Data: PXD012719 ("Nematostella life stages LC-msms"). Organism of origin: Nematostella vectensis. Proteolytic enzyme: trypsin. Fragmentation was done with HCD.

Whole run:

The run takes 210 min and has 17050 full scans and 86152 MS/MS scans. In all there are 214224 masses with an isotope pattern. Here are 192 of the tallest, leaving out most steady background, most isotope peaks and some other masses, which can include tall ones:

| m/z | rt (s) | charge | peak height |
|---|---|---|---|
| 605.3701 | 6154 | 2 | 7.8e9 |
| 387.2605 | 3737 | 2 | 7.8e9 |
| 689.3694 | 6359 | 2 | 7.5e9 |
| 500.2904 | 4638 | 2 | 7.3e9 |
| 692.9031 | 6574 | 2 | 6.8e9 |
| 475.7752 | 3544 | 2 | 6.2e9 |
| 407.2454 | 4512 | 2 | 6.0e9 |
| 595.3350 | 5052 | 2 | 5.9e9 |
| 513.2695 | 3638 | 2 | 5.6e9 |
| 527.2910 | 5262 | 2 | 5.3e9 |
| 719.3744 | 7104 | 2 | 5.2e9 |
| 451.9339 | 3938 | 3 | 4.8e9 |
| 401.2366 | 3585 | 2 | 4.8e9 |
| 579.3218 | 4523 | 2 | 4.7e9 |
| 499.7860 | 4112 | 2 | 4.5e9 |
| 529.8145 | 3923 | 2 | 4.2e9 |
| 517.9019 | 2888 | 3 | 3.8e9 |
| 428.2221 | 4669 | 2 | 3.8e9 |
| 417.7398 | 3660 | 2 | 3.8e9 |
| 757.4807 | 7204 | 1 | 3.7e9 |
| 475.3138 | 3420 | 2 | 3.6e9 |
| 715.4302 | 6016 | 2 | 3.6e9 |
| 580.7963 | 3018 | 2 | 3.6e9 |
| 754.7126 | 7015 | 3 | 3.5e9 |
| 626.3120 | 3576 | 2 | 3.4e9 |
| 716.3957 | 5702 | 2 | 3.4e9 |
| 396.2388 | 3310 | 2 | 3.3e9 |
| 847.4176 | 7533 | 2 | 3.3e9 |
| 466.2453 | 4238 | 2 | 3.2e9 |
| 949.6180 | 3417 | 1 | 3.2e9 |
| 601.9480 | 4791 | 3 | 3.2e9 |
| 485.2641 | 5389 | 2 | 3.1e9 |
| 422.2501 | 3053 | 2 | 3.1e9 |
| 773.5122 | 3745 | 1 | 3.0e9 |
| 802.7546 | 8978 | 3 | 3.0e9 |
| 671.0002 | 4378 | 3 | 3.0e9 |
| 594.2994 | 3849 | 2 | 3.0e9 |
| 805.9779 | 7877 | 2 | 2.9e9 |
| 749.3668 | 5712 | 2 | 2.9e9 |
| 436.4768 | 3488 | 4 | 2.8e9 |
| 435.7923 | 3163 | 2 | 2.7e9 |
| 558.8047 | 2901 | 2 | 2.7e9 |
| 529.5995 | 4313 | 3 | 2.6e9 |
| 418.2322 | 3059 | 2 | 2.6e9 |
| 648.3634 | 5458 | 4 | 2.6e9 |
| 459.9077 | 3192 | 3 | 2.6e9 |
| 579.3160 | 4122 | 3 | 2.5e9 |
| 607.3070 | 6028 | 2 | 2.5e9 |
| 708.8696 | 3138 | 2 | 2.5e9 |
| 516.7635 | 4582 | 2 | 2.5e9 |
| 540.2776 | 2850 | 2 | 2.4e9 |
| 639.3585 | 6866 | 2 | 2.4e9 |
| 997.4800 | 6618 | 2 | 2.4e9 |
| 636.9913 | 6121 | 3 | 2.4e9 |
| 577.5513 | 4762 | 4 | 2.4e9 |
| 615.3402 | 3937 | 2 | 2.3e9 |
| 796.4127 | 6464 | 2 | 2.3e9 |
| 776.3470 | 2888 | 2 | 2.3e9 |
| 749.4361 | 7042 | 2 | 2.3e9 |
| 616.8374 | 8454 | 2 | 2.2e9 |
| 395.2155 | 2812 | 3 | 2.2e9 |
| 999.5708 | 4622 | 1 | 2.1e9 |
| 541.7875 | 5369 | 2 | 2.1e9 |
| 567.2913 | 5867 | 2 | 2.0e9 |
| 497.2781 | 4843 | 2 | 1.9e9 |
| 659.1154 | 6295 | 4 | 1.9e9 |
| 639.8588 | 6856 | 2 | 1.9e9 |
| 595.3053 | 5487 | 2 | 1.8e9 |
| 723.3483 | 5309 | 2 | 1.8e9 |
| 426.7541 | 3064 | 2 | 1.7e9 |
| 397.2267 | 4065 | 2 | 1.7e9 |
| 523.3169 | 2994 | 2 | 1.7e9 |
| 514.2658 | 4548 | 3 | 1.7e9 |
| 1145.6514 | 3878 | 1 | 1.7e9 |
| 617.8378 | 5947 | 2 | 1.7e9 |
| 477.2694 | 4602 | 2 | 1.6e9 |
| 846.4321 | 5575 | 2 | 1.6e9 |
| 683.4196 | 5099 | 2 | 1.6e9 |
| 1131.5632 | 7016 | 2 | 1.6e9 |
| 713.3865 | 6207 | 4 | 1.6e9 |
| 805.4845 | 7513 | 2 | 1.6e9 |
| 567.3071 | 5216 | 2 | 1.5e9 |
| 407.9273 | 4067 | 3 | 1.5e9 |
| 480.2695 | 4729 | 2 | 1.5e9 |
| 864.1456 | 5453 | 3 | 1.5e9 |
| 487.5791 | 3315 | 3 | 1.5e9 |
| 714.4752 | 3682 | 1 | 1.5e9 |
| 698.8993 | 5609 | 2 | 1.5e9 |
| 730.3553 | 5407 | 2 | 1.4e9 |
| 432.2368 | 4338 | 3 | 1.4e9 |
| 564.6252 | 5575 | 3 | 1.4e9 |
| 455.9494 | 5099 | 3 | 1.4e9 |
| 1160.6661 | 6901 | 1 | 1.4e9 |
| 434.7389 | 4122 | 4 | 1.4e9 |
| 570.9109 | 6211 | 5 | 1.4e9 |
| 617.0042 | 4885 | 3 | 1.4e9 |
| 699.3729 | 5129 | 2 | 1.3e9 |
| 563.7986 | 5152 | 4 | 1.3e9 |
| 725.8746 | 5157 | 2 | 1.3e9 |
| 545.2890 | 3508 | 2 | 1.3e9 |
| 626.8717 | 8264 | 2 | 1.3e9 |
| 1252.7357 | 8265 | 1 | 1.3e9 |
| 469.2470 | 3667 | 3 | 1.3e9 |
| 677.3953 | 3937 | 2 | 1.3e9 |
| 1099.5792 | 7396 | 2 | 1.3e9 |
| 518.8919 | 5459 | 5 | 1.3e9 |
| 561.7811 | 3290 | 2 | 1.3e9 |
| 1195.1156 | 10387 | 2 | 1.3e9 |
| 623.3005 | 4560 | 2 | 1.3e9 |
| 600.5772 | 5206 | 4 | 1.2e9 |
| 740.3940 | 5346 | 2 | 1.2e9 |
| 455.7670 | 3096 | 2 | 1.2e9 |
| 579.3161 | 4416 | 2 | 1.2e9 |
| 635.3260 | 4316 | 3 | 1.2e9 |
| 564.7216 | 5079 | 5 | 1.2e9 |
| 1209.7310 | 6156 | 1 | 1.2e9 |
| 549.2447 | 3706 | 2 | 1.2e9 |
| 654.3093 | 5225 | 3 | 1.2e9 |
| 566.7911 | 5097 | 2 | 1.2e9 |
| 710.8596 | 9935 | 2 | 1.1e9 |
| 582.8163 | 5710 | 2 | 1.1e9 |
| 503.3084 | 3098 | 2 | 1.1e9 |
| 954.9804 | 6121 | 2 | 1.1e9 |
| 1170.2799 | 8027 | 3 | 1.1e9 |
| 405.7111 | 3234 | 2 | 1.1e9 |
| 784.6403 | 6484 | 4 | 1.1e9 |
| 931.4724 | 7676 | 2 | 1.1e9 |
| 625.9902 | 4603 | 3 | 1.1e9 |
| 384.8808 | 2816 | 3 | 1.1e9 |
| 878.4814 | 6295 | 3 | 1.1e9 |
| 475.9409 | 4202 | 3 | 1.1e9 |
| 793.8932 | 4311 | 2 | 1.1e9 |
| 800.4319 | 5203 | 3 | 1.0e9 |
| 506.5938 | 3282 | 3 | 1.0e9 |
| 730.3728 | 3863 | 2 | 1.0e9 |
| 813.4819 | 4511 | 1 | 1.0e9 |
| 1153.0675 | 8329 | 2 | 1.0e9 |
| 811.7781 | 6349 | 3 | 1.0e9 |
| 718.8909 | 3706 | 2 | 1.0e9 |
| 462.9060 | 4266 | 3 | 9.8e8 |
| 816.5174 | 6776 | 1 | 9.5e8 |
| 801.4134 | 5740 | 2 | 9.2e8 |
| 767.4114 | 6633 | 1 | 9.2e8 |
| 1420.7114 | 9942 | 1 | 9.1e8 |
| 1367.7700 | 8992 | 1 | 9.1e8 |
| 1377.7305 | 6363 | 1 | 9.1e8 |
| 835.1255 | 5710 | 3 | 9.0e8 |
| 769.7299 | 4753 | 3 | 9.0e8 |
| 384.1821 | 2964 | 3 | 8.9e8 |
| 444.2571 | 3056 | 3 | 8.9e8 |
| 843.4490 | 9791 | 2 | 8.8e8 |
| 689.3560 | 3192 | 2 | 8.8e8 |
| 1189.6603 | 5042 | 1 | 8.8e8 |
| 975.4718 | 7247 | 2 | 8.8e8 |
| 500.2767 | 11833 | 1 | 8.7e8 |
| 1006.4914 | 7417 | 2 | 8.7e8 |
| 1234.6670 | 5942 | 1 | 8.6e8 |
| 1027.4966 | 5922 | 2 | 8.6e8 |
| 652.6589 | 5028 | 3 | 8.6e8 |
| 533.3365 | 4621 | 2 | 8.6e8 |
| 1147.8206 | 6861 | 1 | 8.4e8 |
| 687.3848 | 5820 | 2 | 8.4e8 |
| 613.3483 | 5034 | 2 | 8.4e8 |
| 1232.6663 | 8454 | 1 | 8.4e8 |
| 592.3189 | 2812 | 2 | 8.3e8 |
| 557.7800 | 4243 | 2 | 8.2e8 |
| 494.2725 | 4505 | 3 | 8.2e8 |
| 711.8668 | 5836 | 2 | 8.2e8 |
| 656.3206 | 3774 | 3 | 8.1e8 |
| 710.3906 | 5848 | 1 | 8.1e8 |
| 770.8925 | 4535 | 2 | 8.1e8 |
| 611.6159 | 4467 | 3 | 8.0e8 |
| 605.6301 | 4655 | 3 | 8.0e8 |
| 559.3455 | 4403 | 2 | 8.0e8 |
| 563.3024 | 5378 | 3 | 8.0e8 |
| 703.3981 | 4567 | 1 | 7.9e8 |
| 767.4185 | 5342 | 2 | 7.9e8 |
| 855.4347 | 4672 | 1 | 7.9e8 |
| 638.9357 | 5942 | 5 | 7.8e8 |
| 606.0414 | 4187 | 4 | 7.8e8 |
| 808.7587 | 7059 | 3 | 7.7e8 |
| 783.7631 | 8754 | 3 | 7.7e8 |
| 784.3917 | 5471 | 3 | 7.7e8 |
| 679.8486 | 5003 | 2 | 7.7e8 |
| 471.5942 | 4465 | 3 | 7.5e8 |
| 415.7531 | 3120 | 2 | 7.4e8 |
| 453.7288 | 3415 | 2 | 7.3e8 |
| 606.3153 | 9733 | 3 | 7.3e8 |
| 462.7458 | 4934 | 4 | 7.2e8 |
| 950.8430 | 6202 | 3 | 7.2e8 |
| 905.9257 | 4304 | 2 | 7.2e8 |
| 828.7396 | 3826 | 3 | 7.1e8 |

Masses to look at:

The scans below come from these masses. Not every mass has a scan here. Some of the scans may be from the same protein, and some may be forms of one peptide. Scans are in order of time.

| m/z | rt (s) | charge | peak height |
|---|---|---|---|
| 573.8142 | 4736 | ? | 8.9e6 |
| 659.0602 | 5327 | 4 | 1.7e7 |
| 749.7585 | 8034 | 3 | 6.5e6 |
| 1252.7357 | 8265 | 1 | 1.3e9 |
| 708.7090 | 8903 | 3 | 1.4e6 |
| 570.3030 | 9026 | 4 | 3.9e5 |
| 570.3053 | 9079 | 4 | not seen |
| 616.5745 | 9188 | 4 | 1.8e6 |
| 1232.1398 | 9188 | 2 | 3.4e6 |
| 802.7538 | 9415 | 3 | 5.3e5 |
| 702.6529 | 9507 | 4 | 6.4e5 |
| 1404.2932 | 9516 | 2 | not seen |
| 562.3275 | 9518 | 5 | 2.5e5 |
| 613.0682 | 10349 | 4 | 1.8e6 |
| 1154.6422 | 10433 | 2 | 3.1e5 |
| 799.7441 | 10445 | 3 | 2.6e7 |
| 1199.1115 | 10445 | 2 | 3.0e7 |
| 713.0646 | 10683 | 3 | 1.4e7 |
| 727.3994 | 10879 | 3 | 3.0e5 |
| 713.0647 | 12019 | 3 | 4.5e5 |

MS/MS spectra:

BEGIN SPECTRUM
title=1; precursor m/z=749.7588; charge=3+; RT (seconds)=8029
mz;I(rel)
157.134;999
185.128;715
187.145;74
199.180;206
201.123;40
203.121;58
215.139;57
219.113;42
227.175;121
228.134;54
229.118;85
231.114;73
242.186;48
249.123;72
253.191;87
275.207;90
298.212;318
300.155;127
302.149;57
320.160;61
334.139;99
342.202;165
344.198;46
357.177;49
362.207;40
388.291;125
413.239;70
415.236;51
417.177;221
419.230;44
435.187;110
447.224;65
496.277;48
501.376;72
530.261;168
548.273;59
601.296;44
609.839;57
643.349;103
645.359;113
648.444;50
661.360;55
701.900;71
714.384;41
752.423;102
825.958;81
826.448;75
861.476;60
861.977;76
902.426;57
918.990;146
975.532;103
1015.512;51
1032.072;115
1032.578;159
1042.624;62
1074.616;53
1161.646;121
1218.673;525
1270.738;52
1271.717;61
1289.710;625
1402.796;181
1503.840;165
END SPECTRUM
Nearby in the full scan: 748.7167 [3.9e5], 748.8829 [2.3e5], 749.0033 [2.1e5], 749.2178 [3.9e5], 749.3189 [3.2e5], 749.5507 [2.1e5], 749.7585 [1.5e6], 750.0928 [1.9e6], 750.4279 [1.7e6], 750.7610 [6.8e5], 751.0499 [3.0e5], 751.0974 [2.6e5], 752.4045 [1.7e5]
Possible peptides:
  AILLDAFTIAGSD[Dehydrated]EVTFILKK	tentative
  AILLDAFTIAGSDEVT[Dehydrated]FILKK	speculative
  AILLDAFTIAGS[Dehydrated]DEVTFILKK	speculative
  AILLDAFTIAGSDE[Dehydrated]VTFILKK	speculative
Source protein: Vitellogenin (NEMVEDRAFT_v1g205229, A7S177)
Peak labels (first sequence): [(275.207, "y_2"), (388.291, "y_3"), (501.376, "y_4"), (648.444, "y_5"), (1074.616, "y_9"), (1161.646, "y_10"), (1218.673, "y_11"), (609.839, "y_11++"), (1289.710, "y_12"), (645.359, "y_12++"), (1402.796, "y_13"), (701.900, "y_13++"), (1503.840, "y_14"), (752.423, "y_14++"), (825.958, "y_15++"), (861.476, "y_16++"), (918.990, "y_17++"), (975.532, "y_18++"), (1032.072, "y_19++"), (185.128, "b_2"), (298.212, "b_3"), (157.134, "a_2"), (187.145, "internal TI-CO"), (199.180, "internal IL-CO"), (201.123, "internal VT"), (215.139, "internal TI"), (219.113, "internal AF"), (227.175, "internal IL"), (229.118, "internal LD"), (231.114, "internal FT-H2O"), (242.186, "internal LK"), (249.123, "internal FT"), (300.155, "internal LDA"), (302.149, "internal AFT-H2O"), (320.160, "internal AFT"), (334.139, "internal DAF"), (342.202, "internal LLD"), (344.198, "internal FTI-H2O"), (362.207, "internal FTI"), (413.239, "internal LLDA"), (435.187, "internal DAFT"), (447.224, "internal LDAF"), (861.977, "y_16++ 13C"), (1032.578, "y_19++ 13C")]

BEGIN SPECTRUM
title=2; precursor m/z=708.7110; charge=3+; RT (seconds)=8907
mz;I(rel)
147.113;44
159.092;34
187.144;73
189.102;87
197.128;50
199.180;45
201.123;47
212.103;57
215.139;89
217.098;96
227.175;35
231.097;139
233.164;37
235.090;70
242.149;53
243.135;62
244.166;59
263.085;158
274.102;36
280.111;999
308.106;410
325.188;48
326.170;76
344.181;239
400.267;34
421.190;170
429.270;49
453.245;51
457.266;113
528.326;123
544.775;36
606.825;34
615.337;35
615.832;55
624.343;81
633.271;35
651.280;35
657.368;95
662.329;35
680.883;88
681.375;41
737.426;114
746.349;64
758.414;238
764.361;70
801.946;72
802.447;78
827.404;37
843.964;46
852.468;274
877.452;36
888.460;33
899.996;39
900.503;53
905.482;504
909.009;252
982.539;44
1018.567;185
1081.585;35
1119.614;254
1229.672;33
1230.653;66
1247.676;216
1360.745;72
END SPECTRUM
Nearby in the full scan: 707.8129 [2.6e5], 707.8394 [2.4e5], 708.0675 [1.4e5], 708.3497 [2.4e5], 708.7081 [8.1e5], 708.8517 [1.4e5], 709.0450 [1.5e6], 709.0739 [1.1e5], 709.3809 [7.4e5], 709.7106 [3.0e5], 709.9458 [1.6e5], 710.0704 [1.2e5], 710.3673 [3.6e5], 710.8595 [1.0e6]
Possible peptides:
  C[Carbamidomethyl]FLTELIQTIFTEQRPK	firm
Source protein: Vitellogenin (NEMVEDRAFT_v1g205229, A7S177)
Peak labels: [(147.113, "y_1"), (244.166, "y_2"), (400.267, "y_3"), (528.326, "y_4"), (657.368, "y_5"), (758.414, "y_6"), (905.482, "y_7"), (453.245, "y_7++"), (1018.567, "y_8"), (1119.614, "y_9"), (1247.676, "y_10"), (624.343, "y_10++"), (1360.745, "y_11"), (680.883, "y_11++"), (737.426, "y_12++"), (801.946, "y_13++"), (852.468, "y_14++"), (909.009, "y_15++"), (982.539, "y_16++"), (308.106, "b_2"), (421.190, "b_3"), (651.280, "b_5"), (764.361, "b_6"), (877.452, "b_7"), (888.460, "y_7-NH3"), (1229.672, "y_10-H2O"), (1230.653, "y_10-NH3"), (615.337, "y_10-H2O++"), (615.832, "y_10-NH3++"), (843.964, "y_14-NH3++"), (900.503, "y_15-NH3++"), (633.271, "b_5-H2O"), (746.349, "b_6-H2O"), (280.111, "a_2"), (187.144, "internal LT-CO"), (197.128, "internal LT-H2O"), (199.180, "internal LI-CO"), (215.139, "internal LT"), (227.175, "internal LI"), (231.097, "internal TE"), (242.149, "internal IQ"), (243.135, "internal EL"), (326.170, "internal LTE-H2O"), (344.181, "internal LTE"), (457.266, "internal LTEL"), (802.447, "y_13++ 13C")]

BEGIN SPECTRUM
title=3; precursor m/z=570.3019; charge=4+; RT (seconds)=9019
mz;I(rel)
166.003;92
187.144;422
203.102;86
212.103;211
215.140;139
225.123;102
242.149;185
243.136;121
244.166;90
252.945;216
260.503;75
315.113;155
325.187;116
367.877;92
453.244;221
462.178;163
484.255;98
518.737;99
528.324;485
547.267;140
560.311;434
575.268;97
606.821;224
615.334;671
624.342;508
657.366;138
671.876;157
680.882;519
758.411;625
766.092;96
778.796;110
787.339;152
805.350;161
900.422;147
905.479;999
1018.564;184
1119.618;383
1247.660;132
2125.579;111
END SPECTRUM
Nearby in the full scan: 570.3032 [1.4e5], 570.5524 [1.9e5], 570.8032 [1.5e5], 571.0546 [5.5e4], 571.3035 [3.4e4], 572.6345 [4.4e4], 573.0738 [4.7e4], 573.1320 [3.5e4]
Relative to scan 2, the neutral mass is about 154.07 Da heavier. Shared peaks include that scan's y_6, y_7, y_7++, y_8, y_9, y_10, y_10++ and y_11++. Shifted by that mass: scan 2's b_2 to 462.178 (b_4 here), b_3 to 575.268 (b_5 here), b_5 to 805.350 (b_7 here).
Possible peptides:
  GPC[Carbamidomethyl]FLTELIQTIFTEQRPK	firm
Source protein: Vitellogenin (NEMVEDRAFT_v1g205229, A7S177)
Peak labels: [(244.166, "y_2"), (528.324, "y_4"), (657.366, "y_5"), (758.411, "y_6"), (905.479, "y_7"), (453.244, "y_7++"), (1018.564, "y_8"), (1119.618, "y_9"), (560.311, "y_9++"), (1247.660, "y_10"), (624.342, "y_10++"), (680.882, "y_11++"), (315.113, "b_3"), (462.178, "b_4"), (575.268, "b_5"), (805.350, "b_7"), (615.334, "y_10-H2O++"), (671.876, "y_11-H2O++"), (787.339, "b_7-H2O"), (900.422, "b_8-H2O"), (547.267, "a_5"), (187.144, "internal LT-CO"), (215.140, "internal LT"), (242.149, "internal IQ")]

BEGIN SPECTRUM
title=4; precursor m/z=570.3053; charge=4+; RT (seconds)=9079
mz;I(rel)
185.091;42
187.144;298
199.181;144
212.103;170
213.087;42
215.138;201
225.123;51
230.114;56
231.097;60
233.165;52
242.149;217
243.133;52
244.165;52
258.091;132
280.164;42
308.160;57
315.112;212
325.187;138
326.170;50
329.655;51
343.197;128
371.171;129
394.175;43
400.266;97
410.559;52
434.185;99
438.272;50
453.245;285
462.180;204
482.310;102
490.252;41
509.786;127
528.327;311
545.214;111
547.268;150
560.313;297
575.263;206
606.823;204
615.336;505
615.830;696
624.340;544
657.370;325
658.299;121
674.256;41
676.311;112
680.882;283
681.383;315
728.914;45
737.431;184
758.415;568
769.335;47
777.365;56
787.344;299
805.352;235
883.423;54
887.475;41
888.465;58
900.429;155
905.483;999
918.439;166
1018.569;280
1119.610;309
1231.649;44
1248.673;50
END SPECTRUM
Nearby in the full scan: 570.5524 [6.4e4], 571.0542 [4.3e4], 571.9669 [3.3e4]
The same precursor as scan 3. The peaks in common include scan 3's y_6, y_7, y_7++, y_8, y_9, y_9++, y_10++ and y_11++.
Possible peptides:
  GPC[Carbamidomethyl]FLTELIQTIFTEQRPK	firm
Source protein: Vitellogenin (NEMVEDRAFT_v1g205229, A7S177)
Peak labels: [(244.165, "y_2"), (400.266, "y_3"), (528.327, "y_4"), (657.370, "y_5"), (758.415, "y_6"), (905.483, "y_7"), (453.245, "y_7++"), (1018.569, "y_8"), (509.786, "y_8++"), (1119.610, "y_9"), (560.313, "y_9++"), (624.340, "y_10++"), (680.882, "y_11++"), (737.431, "y_12++"), (315.112, "b_3"), (462.180, "b_4"), (575.263, "b_5"), (676.311, "b_6"), (805.352, "b_7"), (918.439, "b_8"), (887.475, "y_7-H2O"), (888.465, "y_7-NH3"), (615.336, "y_10-H2O++"), (615.830, "y_10-NH3++"), (728.914, "y_12-NH3++"), (658.299, "b_6-H2O"), (787.344, "b_7-H2O"), (900.429, "b_8-H2O"), (434.185, "a_4"), (547.268, "a_5"), (777.365, "a_7"), (187.144, "internal LT-CO"), (212.103, "internal QT-H2O"), (213.087, "internal TE-H2O"), (215.138, "internal LT"), (225.123, "internal EL-H2O"), (230.114, "internal QT"), (231.097, "internal TE"), (242.149, "internal IQ"), (243.133, "internal EL"), (258.091, "internal PC[Carbamidomethyl]"), (325.187, "internal IQT-H2O"), (343.197, "internal IQT"), (681.383, "y_11++ 13C")]

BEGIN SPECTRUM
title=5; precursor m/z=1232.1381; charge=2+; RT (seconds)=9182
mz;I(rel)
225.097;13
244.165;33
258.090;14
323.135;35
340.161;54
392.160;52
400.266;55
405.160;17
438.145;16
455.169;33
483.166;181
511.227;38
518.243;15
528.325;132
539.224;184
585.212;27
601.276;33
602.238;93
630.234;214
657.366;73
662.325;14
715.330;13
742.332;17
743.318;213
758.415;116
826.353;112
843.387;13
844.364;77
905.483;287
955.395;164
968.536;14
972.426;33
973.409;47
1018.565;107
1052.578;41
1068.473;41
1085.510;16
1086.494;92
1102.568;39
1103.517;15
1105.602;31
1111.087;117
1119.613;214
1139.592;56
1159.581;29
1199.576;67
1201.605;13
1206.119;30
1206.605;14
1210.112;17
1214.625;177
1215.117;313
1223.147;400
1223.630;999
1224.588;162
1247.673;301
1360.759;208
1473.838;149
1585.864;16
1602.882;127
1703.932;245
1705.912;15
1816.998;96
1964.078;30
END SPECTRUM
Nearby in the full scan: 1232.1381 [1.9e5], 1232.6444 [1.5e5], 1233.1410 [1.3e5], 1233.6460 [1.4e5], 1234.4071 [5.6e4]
Possible peptides: unknown

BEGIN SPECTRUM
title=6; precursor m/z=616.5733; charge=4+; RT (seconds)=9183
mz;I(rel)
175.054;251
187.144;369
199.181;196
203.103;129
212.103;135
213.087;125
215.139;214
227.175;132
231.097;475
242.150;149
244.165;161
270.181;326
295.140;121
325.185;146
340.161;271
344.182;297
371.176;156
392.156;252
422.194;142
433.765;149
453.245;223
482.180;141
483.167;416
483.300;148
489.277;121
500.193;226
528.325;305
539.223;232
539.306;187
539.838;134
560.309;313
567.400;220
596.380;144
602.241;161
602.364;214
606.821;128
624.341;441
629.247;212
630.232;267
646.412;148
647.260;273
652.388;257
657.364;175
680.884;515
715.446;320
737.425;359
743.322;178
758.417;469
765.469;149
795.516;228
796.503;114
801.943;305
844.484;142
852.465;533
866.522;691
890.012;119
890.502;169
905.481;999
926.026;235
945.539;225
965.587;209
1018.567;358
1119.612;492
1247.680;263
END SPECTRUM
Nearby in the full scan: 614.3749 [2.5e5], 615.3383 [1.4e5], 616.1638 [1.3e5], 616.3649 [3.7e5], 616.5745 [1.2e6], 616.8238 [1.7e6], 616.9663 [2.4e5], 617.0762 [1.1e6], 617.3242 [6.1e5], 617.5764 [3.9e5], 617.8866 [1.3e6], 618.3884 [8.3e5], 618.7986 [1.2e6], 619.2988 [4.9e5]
Relative to scan 4, this peptide measures about 185.07 Da heavier. The peaks in common include that scan's y_7, y_7++, y_8, y_9, y_9++, y_10++, y_11++ and y_12++. Moved by the same mass: that scan's b_3 to 500.193 (b_4 here), b_4 to 647.260 (b_5 here).
Possible peptides:
  [Carbamidomethyl]-QGPC[Carbamidomethyl]FLTELIQTIFTEQRPK	fair
Source protein: Vitellogenin (NEMVEDRAFT_v1g205229, A7S177), if the peptide is right
Peak labels: [(244.165, "y_2"), (528.325, "y_4"), (657.364, "y_5"), (758.417, "y_6"), (905.481, "y_7"), (453.245, "y_7++"), (1018.567, "y_8"), (1119.612, "y_9"), (560.309, "y_9++"), (1247.680, "y_10"), (624.341, "y_10++"), (680.884, "y_11++"), (737.425, "y_12++"), (801.943, "y_13++"), (852.465, "y_14++"), (340.161, "b_3"), (500.193, "b_4"), (647.260, "b_5"), (482.180, "b_4-H2O"), (483.167, "b_4-NH3"), (629.247, "b_5-H2O"), (630.232, "b_5-NH3"), (743.322, "b_6-NH3"), (187.144, "internal LT-CO"), (199.181, "internal LI-CO"), (203.103, "internal TE-CO"), (213.087, "internal TE-H2O"), (215.139, "internal LT"), (227.175, "internal LI"), (231.097, "internal TE"), (242.150, "internal IQ"), (344.182, "internal LTE")]

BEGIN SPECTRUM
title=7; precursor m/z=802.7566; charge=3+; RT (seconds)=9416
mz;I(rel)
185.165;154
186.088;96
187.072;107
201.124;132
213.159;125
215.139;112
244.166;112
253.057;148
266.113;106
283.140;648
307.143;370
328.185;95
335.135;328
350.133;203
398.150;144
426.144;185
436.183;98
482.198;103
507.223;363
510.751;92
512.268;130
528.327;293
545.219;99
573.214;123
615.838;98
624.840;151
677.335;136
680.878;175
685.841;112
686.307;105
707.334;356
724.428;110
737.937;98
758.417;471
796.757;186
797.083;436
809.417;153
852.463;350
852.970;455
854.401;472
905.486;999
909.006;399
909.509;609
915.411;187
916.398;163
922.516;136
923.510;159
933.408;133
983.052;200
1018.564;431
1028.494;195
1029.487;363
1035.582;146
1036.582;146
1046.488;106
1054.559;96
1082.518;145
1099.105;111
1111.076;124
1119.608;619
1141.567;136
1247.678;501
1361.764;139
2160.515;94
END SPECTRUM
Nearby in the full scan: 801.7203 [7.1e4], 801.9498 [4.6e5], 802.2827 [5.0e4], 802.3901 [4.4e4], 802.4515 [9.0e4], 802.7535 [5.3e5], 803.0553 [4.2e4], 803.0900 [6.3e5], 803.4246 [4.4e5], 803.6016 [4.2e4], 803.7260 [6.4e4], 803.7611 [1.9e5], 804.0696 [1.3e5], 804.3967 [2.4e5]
Against scan 4, this peptide measures about 128.06 Da heavier. Recurring here: scan 4's y_2, y_4, y_6, y_7, y_8, y_9 and y_11++. Moved by the same mass: scan 4's b_7 to 933.408 (b_8 here), b_8 to 1046.488 (b_9 here).
Possible peptides:
  QGPC[Carbamidomethyl]FLTELIQTIFTEQRPK	firm
Source protein: Vitellogenin (NEMVEDRAFT_v1g205229, A7S177)
Peak labels: [(244.166, "y_2"), (528.327, "y_4"), (758.417, "y_6"), (905.486, "y_7"), (1018.564, "y_8"), (1119.608, "y_9"), (1247.678, "y_10"), (680.878, "y_11++"), (852.463, "y_14++"), (909.006, "y_15++"), (1111.076, "y_18++"), (186.088, "b_2"), (283.140, "b_3"), (933.408, "b_8"), (1046.488, "b_9"), (615.838, "y_10-NH3++"), (266.113, "b_3-NH3"), (426.144, "b_4-NH3"), (573.214, "b_5-NH3"), (686.307, "b_6-NH3"), (915.411, "b_8-H2O"), (916.398, "b_8-NH3"), (1028.494, "b_9-H2O"), (1029.487, "b_9-NH3"), (1141.567, "b_10-H2O"), (796.757, "prec-H2O+++"), (797.083, "prec-NH3+++"), (215.139, "internal LT"), (852.970, "y_14++ 13C"), (909.509, "y_15++ 13C")]

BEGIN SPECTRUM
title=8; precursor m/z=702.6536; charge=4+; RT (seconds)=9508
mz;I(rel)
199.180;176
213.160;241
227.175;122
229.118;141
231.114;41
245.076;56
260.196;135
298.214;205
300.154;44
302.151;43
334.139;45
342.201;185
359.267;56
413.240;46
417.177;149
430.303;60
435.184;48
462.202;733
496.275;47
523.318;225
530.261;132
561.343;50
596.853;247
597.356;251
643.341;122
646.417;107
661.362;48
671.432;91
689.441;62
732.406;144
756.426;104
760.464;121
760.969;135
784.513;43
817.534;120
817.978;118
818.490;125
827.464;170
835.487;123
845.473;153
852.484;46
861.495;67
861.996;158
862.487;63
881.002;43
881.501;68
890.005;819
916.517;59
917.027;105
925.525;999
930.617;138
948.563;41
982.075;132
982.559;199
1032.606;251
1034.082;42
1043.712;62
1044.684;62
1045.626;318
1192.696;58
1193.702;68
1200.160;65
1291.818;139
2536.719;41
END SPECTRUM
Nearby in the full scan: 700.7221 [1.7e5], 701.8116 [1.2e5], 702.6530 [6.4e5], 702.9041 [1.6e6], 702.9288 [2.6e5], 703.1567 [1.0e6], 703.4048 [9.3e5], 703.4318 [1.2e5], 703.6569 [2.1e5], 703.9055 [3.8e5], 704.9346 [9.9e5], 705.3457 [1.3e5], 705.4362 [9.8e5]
Possible peptides:
  AILLDAFTIAGSDEVTFILKKMAVLK	firm
Source protein: Vitellogenin (NEMVEDRAFT_v1g205229, A7S177)
Peak labels: [(260.196, "y_2"), (359.267, "y_3"), (430.303, "y_4"), (561.343, "y_5"), (689.441, "y_6"), (817.534, "y_7"), (930.617, "y_8"), (1043.712, "y_9"), (1291.818, "y_11"), (646.417, "y_11++"), (760.464, "y_13++"), (817.978, "y_14++"), (861.495, "y_15++"), (890.005, "y_16++"), (925.525, "y_17++"), (982.075, "y_18++"), (1032.606, "y_19++"), (298.214, "b_3"), (597.356, "b_6"), (845.473, "b_8"), (852.484, "y_15-H2O++"), (881.002, "y_16-H2O++"), (881.501, "y_16-NH3++"), (916.517, "y_17-H2O++"), (917.027, "y_17-NH3++"), (827.464, "b_8-H2O"), (199.180, "internal IL-CO"), (213.160, "internal VL"), (227.175, "internal IL"), (229.118, "internal LD"), (245.076, "internal DE"), (300.154, "internal LDA"), (302.151, "internal MAV"), (334.139, "internal DAF"), (342.201, "internal LLD"), (413.240, "internal LLDA"), (435.184, "internal DAFT"), (760.969, "y_13++ 13C")]

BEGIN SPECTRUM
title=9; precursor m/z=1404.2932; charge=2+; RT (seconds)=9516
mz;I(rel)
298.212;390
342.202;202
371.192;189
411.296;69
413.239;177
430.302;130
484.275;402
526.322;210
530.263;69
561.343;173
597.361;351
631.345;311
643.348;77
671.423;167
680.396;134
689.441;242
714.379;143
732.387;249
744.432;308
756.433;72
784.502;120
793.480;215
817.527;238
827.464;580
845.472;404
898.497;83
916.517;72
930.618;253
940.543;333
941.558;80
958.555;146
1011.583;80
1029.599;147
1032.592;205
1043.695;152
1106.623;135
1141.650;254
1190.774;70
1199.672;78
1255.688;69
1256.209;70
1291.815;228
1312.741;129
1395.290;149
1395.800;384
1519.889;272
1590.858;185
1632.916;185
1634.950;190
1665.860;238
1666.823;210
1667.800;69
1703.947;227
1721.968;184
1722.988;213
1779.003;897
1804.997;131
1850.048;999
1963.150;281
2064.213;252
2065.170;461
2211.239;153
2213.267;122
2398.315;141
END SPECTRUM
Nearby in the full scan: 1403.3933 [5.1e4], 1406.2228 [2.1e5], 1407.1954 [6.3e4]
Same neutral mass as scan 8, in a different charge state and at about the same time. Shared peaks include scan 8's y_4, y_5, y_6, y_7, y_8, y_9, y_11 and y_19++.
Possible peptides:
  AILLDAFTIAGSDEVTFILKKMAVLK	good
Source protein: Vitellogenin (NEMVEDRAFT_v1g205229, A7S177)
Peak labels: [(430.302, "y_4"), (561.343, "y_5"), (689.441, "y_6"), (817.527, "y_7"), (930.618, "y_8"), (1043.695, "y_9"), (1190.774, "y_10"), (1291.815, "y_11"), (1634.950, "y_14"), (1721.968, "y_15"), (1779.003, "y_16"), (1850.048, "y_17"), (1963.150, "y_18"), (2064.213, "y_19"), (1032.592, "y_19++"), (2211.239, "y_20"), (1141.650, "y_21++"), (1255.688, "y_23++"), (298.212, "b_3"), (411.296, "b_4"), (526.322, "b_5"), (597.361, "b_6"), (744.432, "b_7"), (845.472, "b_8"), (958.555, "b_9"), (1029.599, "b_10"), (1703.947, "y_15-H2O"), (916.517, "y_17-H2O++"), (827.464, "b_8-H2O"), (940.543, "b_9-H2O"), (1011.583, "b_10-H2O"), (1395.290, "prec-H2O++"), (1395.800, "prec-NH3++"), (342.202, "internal LLD"), (413.239, "internal LLDA")]

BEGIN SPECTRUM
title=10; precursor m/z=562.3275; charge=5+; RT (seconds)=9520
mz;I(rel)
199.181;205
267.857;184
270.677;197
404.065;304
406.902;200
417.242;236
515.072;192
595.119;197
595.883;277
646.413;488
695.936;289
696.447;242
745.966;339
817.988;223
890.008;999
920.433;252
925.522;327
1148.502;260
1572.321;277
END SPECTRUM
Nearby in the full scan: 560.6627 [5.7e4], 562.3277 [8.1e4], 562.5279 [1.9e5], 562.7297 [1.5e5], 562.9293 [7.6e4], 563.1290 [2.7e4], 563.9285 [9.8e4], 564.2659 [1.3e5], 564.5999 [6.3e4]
Same neutral mass as scan 8, in a different charge state and at about the same time. Shared peaks include scan 8's y_11++, y_14++, y_16++ and y_17++.
Possible peptides:
  AILLDAFTIAGSDEVTFILKKMAVLK	tentative
Source protein: Vitellogenin (NEMVEDRAFT_v1g205229, A7S177), if the peptide is right
Peak labels: [(595.883, "y_10++"), (646.413, "y_11++"), (695.936, "y_12++"), (817.988, "y_14++"), (890.008, "y_16++"), (925.522, "y_17++")]

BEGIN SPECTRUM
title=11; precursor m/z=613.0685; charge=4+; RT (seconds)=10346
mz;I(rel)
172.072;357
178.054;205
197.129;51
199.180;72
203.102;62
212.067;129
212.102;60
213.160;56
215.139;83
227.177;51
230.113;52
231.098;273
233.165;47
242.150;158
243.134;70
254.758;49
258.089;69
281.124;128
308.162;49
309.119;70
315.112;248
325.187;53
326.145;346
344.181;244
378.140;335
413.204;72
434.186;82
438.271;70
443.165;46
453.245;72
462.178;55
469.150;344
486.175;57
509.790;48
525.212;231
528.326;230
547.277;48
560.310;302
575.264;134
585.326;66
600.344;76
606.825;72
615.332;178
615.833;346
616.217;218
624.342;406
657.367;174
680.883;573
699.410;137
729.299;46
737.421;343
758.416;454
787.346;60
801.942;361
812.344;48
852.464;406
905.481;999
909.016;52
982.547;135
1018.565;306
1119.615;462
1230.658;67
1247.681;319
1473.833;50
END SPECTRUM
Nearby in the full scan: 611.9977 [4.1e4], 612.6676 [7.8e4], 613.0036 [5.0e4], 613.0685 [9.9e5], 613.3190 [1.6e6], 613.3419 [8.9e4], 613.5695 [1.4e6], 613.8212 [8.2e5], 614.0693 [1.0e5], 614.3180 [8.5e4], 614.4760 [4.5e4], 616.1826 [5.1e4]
Against scan 7, the neutral mass is about 43.00 Da heavier. The peaks in common include scan 7's y_6, y_7, y_8, y_9, y_10, y_11++, y_14++ and y_15++. Shifted by that mass: that scan's b_3 to 326.145.
Possible peptides:
  [Carbamyl]-QGPC[Carbamidomethyl]FLTELIQTIFTEQRPK	fair
Source protein: Vitellogenin (NEMVEDRAFT_v1g205229, A7S177), if the peptide is right
Peak labels: [(528.326, "y_4"), (657.367, "y_5"), (758.416, "y_6"), (905.481, "y_7"), (453.245, "y_7++"), (1018.565, "y_8"), (509.790, "y_8++"), (1119.615, "y_9"), (560.310, "y_9++"), (1247.681, "y_10"), (624.342, "y_10++"), (680.883, "y_11++"), (1473.833, "y_12"), (737.421, "y_12++"), (801.942, "y_13++"), (852.464, "y_14++"), (909.016, "y_15++"), (982.547, "y_16++"), (172.072, "b_1"), (326.145, "b_3"), (486.175, "b_4"), (1230.658, "y_10-NH3"), (615.332, "y_10-H2O++"), (615.833, "y_10-NH3++"), (212.067, "b_2-NH3"), (309.119, "b_3-NH3"), (469.150, "b_4-NH3"), (616.217, "b_5-NH3"), (729.299, "b_6-NH3"), (197.129, "internal LT-H2O"), (199.180, "internal LI-CO"), (203.102, "internal TE-CO"), (212.102, "internal QT-H2O"), (215.139, "internal LT"), (227.177, "internal LI"), (230.113, "internal QT"), (231.098, "internal TE"), (242.150, "internal IQ"), (243.134, "internal EL"), (258.089, "internal PC[Carbamidomethyl]"), (315.112, "internal GPC[Carbamidomethyl]"), (344.181, "internal LTE"), (462.178, "internal GPC[Carbamidomethyl]F")]

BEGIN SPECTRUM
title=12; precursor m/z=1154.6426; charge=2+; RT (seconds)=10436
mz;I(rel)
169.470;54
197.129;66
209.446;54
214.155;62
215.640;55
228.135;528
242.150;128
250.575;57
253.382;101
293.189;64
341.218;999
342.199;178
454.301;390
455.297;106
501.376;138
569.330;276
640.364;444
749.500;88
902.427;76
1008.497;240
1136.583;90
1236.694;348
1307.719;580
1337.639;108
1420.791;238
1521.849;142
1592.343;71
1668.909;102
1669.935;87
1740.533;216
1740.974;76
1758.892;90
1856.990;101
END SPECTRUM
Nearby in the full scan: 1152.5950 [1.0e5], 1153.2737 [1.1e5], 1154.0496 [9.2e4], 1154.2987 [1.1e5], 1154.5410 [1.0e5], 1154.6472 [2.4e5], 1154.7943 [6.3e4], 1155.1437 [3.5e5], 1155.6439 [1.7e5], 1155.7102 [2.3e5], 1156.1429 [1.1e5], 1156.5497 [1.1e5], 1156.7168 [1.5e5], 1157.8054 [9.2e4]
Possible peptides:
  [Carbamyl]-AILLDAFTIAGSDEVTFILKK	good
Source protein: Vitellogenin (NEMVEDRAFT_v1g205229, A7S177)
Peak labels: [(501.376, "y_4"), (749.500, "y_6"), (1236.694, "y_11"), (1307.719, "y_12"), (1420.791, "y_13"), (1521.849, "y_14"), (1668.909, "y_15"), (228.135, "b_2"), (341.218, "b_3"), (454.301, "b_4"), (569.330, "b_5"), (640.364, "b_6"), (242.150, "internal IAG"), (342.199, "internal LLD")]

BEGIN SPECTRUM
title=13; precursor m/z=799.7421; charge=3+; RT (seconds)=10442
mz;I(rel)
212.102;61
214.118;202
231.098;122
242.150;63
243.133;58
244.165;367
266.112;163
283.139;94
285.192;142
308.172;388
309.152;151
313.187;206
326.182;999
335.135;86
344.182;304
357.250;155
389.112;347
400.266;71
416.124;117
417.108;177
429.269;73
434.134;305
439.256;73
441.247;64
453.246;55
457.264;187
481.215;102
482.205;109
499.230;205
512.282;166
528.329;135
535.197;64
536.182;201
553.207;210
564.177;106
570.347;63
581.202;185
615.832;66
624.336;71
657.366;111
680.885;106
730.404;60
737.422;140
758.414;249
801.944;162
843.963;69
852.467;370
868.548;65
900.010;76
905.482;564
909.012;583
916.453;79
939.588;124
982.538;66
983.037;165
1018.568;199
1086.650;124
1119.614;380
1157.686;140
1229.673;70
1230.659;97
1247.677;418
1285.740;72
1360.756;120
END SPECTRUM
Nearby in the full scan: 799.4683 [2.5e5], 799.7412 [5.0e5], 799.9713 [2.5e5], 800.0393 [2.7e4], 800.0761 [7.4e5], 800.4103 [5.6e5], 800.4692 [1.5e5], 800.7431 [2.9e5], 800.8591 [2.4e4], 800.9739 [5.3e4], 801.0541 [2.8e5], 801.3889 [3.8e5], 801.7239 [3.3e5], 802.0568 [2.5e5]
Against scan 7, the neutral mass is about 9.04 Da lighter. Shared peaks include that scan's y_6, y_7, y_8, y_9, y_10, y_11++, y_14++ and y_15++.
Possible peptides:
  QGPC[Trioxidation]FLTELIQTIFTEQRPK	good
Source protein: Vitellogenin (NEMVEDRAFT_v1g205229, A7S177)
Peak labels: [(244.165, "y_2"), (400.266, "y_3"), (528.329, "y_4"), (657.366, "y_5"), (758.414, "y_6"), (905.482, "y_7"), (453.246, "y_7++"), (1018.568, "y_8"), (1119.614, "y_9"), (1247.677, "y_10"), (624.336, "y_10++"), (1360.756, "y_11"), (680.885, "y_11++"), (737.422, "y_12++"), (801.944, "y_13++"), (852.467, "y_14++"), (909.012, "y_15++"), (982.538, "y_16++"), (283.139, "b_3"), (434.134, "b_4"), (581.202, "b_5"), (1229.673, "y_10-H2O"), (615.832, "y_10-NH3++"), (843.963, "y_14-NH3++"), (900.010, "y_15-H2O++"), (266.112, "b_3-NH3"), (416.124, "b_4-H2O"), (417.108, "b_4-NH3"), (564.177, "b_5-NH3"), (553.207, "a_5"), (231.098, "internal TE"), (242.150, "internal IQ"), (243.133, "internal EL"), (344.182, "internal LTE"), (457.264, "internal LTEL")]

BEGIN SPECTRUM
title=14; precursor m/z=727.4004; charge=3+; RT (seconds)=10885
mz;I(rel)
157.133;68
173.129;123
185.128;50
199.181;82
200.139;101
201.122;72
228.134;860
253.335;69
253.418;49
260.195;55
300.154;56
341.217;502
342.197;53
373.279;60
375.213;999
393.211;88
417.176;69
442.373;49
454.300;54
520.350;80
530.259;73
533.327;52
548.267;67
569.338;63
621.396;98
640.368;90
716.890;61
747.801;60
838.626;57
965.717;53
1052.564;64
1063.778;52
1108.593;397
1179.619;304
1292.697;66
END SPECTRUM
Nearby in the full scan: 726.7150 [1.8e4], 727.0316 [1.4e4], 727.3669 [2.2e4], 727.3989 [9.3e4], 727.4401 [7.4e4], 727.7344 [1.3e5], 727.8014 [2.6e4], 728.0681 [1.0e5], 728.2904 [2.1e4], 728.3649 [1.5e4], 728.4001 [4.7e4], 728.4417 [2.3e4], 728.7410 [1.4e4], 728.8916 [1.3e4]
Against scan 12, this peptide measures about 128.09 Da lighter. The peaks in common include that scan's b_2, b_3, b_4, b_5 and b_6. Moved by the same mass: that scan's y_4 to 373.279 (y_3 here), y_6 to 621.396 (y_5 here), y_11 to 1108.593 (y_10 here), y_12 to 1179.619 (y_11 here), y_13 to 1292.697 (y_12 here).
Possible peptides:
  [Carbamyl]-AILLDAFTIAGSDEVTFILK	good
Source protein: Vitellogenin (NEMVEDRAFT_v1g205229, A7S177)
Peak labels: [(260.195, "y_2"), (373.279, "y_3"), (520.350, "y_4"), (621.396, "y_5"), (1108.593, "y_10"), (1179.619, "y_11"), (1292.697, "y_12"), (228.134, "b_2"), (341.217, "b_3"), (454.300, "b_4"), (569.338, "b_5"), (640.368, "b_6"), (200.139, "a_2"), (157.133, "internal IA-CO"), (173.129, "internal VT-CO"), (185.128, "internal IA"), (201.122, "internal VT"), (300.154, "internal LDA")]

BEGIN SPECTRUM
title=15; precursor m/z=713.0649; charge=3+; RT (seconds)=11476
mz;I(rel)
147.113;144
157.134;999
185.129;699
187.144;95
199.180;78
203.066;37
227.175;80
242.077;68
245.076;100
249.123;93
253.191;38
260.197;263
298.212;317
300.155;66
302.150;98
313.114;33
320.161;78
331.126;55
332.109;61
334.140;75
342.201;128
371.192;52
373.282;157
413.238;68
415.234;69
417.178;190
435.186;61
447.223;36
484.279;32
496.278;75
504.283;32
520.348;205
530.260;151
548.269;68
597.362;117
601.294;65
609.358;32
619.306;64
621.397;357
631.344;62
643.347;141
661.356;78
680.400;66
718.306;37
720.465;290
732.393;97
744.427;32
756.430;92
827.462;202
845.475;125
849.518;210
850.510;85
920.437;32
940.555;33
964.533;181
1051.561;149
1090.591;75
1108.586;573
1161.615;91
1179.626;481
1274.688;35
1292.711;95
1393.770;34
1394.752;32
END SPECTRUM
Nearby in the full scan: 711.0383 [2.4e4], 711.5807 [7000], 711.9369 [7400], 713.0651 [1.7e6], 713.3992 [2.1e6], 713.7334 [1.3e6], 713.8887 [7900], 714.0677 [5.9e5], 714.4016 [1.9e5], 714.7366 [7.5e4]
Against scan 14, this peptide measures about 43.01 Da lighter. Shared peaks include scan 14's y_2, y_3, y_4, y_5, y_10, y_11 and y_12. Shifted by that mass: scan 14's b_2 to 185.129, b_3 to 298.212, b_6 to 597.362.
Possible peptides:
  AILLDAFTIAGSDEVTFILK	firm
Source protein: Vitellogenin (NEMVEDRAFT_v1g205229, A7S177)
Peak labels: [(147.113, "y_1"), (260.197, "y_2"), (373.282, "y_3"), (187.144, "y_3++"), (520.348, "y_4"), (621.397, "y_5"), (720.465, "y_6"), (849.518, "y_7"), (964.533, "y_8"), (1051.561, "y_9"), (1108.586, "y_10"), (1179.626, "y_11"), (1292.711, "y_12"), (1393.770, "y_13"), (185.129, "b_2"), (298.212, "b_3"), (597.362, "b_6"), (744.427, "b_7"), (845.475, "b_8"), (1090.591, "y_10-H2O"), (1161.615, "y_11-H2O"), (1274.688, "y_12-H2O"), (827.462, "b_8-H2O"), (940.555, "b_9-H2O"), (157.134, "a_2"), (199.180, "internal IL-CO"), (203.066, "internal SD"), (227.175, "internal IL"), (245.076, "internal DE"), (249.123, "internal FT"), (300.155, "internal LDA"), (302.150, "internal AFT-H2O"), (320.161, "internal AFT"), (331.126, "internal AGSD"), (332.109, "internal SDE"), (334.140, "internal DAF"), (342.201, "internal LLD"), (413.238, "internal LLDA"), (435.186, "internal DAFT"), (447.223, "internal LDAF")]

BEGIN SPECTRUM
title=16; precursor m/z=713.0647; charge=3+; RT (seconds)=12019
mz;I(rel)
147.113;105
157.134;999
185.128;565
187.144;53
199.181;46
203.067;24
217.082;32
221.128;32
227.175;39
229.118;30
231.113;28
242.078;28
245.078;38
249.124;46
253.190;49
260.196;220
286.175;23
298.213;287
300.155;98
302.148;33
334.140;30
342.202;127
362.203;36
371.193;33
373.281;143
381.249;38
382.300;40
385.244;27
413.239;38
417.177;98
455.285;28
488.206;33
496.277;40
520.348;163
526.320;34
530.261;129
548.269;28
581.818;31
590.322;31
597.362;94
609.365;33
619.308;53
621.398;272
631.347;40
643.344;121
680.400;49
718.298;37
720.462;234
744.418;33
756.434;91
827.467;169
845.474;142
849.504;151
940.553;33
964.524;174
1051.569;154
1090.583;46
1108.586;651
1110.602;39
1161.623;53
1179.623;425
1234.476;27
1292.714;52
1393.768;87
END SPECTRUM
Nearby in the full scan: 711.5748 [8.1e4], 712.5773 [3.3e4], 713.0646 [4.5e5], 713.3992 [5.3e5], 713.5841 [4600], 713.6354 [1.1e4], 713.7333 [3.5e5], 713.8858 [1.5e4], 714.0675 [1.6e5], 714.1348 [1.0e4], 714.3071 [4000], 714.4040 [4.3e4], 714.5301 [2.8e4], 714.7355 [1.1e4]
The same precursor as scan 15, but 9 min later. Shared peaks include scan 15's y_6, y_7, y_8, y_9, y_10, y_11, y_12 and y_13.
Possible peptides:
  AILLDAFTIAGSDEVTFILK	firm
Source protein: Vitellogenin (NEMVEDRAFT_v1g205229, A7S177)
Peak labels: [(147.113, "y_1"), (260.196, "y_2"), (373.281, "y_3"), (187.144, "y_3++"), (520.348, "y_4"), (621.398, "y_5"), (720.462, "y_6"), (849.504, "y_7"), (964.524, "y_8"), (1051.569, "y_9"), (1108.586, "y_10"), (1179.623, "y_11"), (590.322, "y_11++"), (1292.714, "y_12"), (1393.768, "y_13"), (185.128, "b_2"), (298.213, "b_3"), (526.320, "b_5"), (597.362, "b_6"), (744.418, "b_7"), (845.474, "b_8"), (1090.583, "y_10-H2O"), (1161.623, "y_11-H2O"), (827.467, "b_8-H2O"), (940.553, "b_9-H2O"), (157.134, "a_2"), (199.181, "internal IL-CO"), (203.067, "internal SD"), (217.082, "internal DE-CO"), (221.128, "internal FT-CO"), (227.175, "internal IL"), (229.118, "internal LD"), (231.113, "internal FT-H2O"), (245.078, "internal DE"), (249.124, "internal FT"), (286.175, "internal TIA"), (300.155, "internal LDA"), (334.140, "internal DAF"), (342.202, "internal LLD"), (413.239, "internal LLDA"), (455.285, "internal ILLD")]

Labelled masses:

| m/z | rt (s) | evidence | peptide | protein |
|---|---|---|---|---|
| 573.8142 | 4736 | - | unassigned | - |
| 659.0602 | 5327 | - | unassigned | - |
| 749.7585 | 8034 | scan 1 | AILLDAFTIAGSD[Dehydrated]EVTFILKK (site uncertain) | Vitellogenin (A7S177) |
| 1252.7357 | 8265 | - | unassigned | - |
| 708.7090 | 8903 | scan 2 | C[Carbamidomethyl]FLTELIQTIFTEQRPK | Vitellogenin (A7S177) |
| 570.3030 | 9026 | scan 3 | GPC[Carbamidomethyl]FLTELIQTIFTEQRPK | Vitellogenin (A7S177) |
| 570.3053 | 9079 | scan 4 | GPC[Carbamidomethyl]FLTELIQTIFTEQRPK | Vitellogenin (A7S177) |
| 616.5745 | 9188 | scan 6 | [Carbamidomethyl]-QGPC[Carbamidomethyl]FLTELIQTIFTEQRPK (uncertain) | Vitellogenin (A7S177), if the peptide is right |
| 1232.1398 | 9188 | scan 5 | unassigned | - |
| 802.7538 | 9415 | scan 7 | QGPC[Carbamidomethyl]FLTELIQTIFTEQRPK | Vitellogenin (A7S177) |
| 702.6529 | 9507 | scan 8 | AILLDAFTIAGSDEVTFILKKMAVLK | Vitellogenin (A7S177) |
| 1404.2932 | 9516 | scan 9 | AILLDAFTIAGSDEVTFILKKMAVLK | Vitellogenin (A7S177) |
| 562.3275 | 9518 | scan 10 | AILLDAFTIAGSDEVTFILKKMAVLK (uncertain) | Vitellogenin (A7S177), if the peptide is right |
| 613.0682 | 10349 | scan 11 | [Carbamyl]-QGPC[Carbamidomethyl]FLTELIQTIFTEQRPK (uncertain) | Vitellogenin (A7S177), if the peptide is right |
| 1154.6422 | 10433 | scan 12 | [Carbamyl]-AILLDAFTIAGSDEVTFILKK | Vitellogenin (A7S177) |
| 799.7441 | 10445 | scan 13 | QGPC[Trioxidation]FLTELIQTIFTEQRPK | Vitellogenin (A7S177) |
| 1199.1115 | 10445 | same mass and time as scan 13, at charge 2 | QGPC[Trioxidation]FLTELIQTIFTEQRPK | Vitellogenin (A7S177) |
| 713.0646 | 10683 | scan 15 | AILLDAFTIAGSDEVTFILK | Vitellogenin (A7S177) |
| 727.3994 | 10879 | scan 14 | [Carbamyl]-AILLDAFTIAGSDEVTFILK | Vitellogenin (A7S177) |
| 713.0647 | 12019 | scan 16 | AILLDAFTIAGSDEVTFILK | Vitellogenin (A7S177) |

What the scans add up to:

- Scans 1, 2, 3, 4, 7, 8, 9, 12, 13, 14, 15 and 16: 6 peptides of Vitellogenin (NEMVEDRAFT_v1g205229, A7S177). These scans cover residues 420-439 and 442-467 of its 1488 residues. Scans 6, 10 and 11 may belong here too.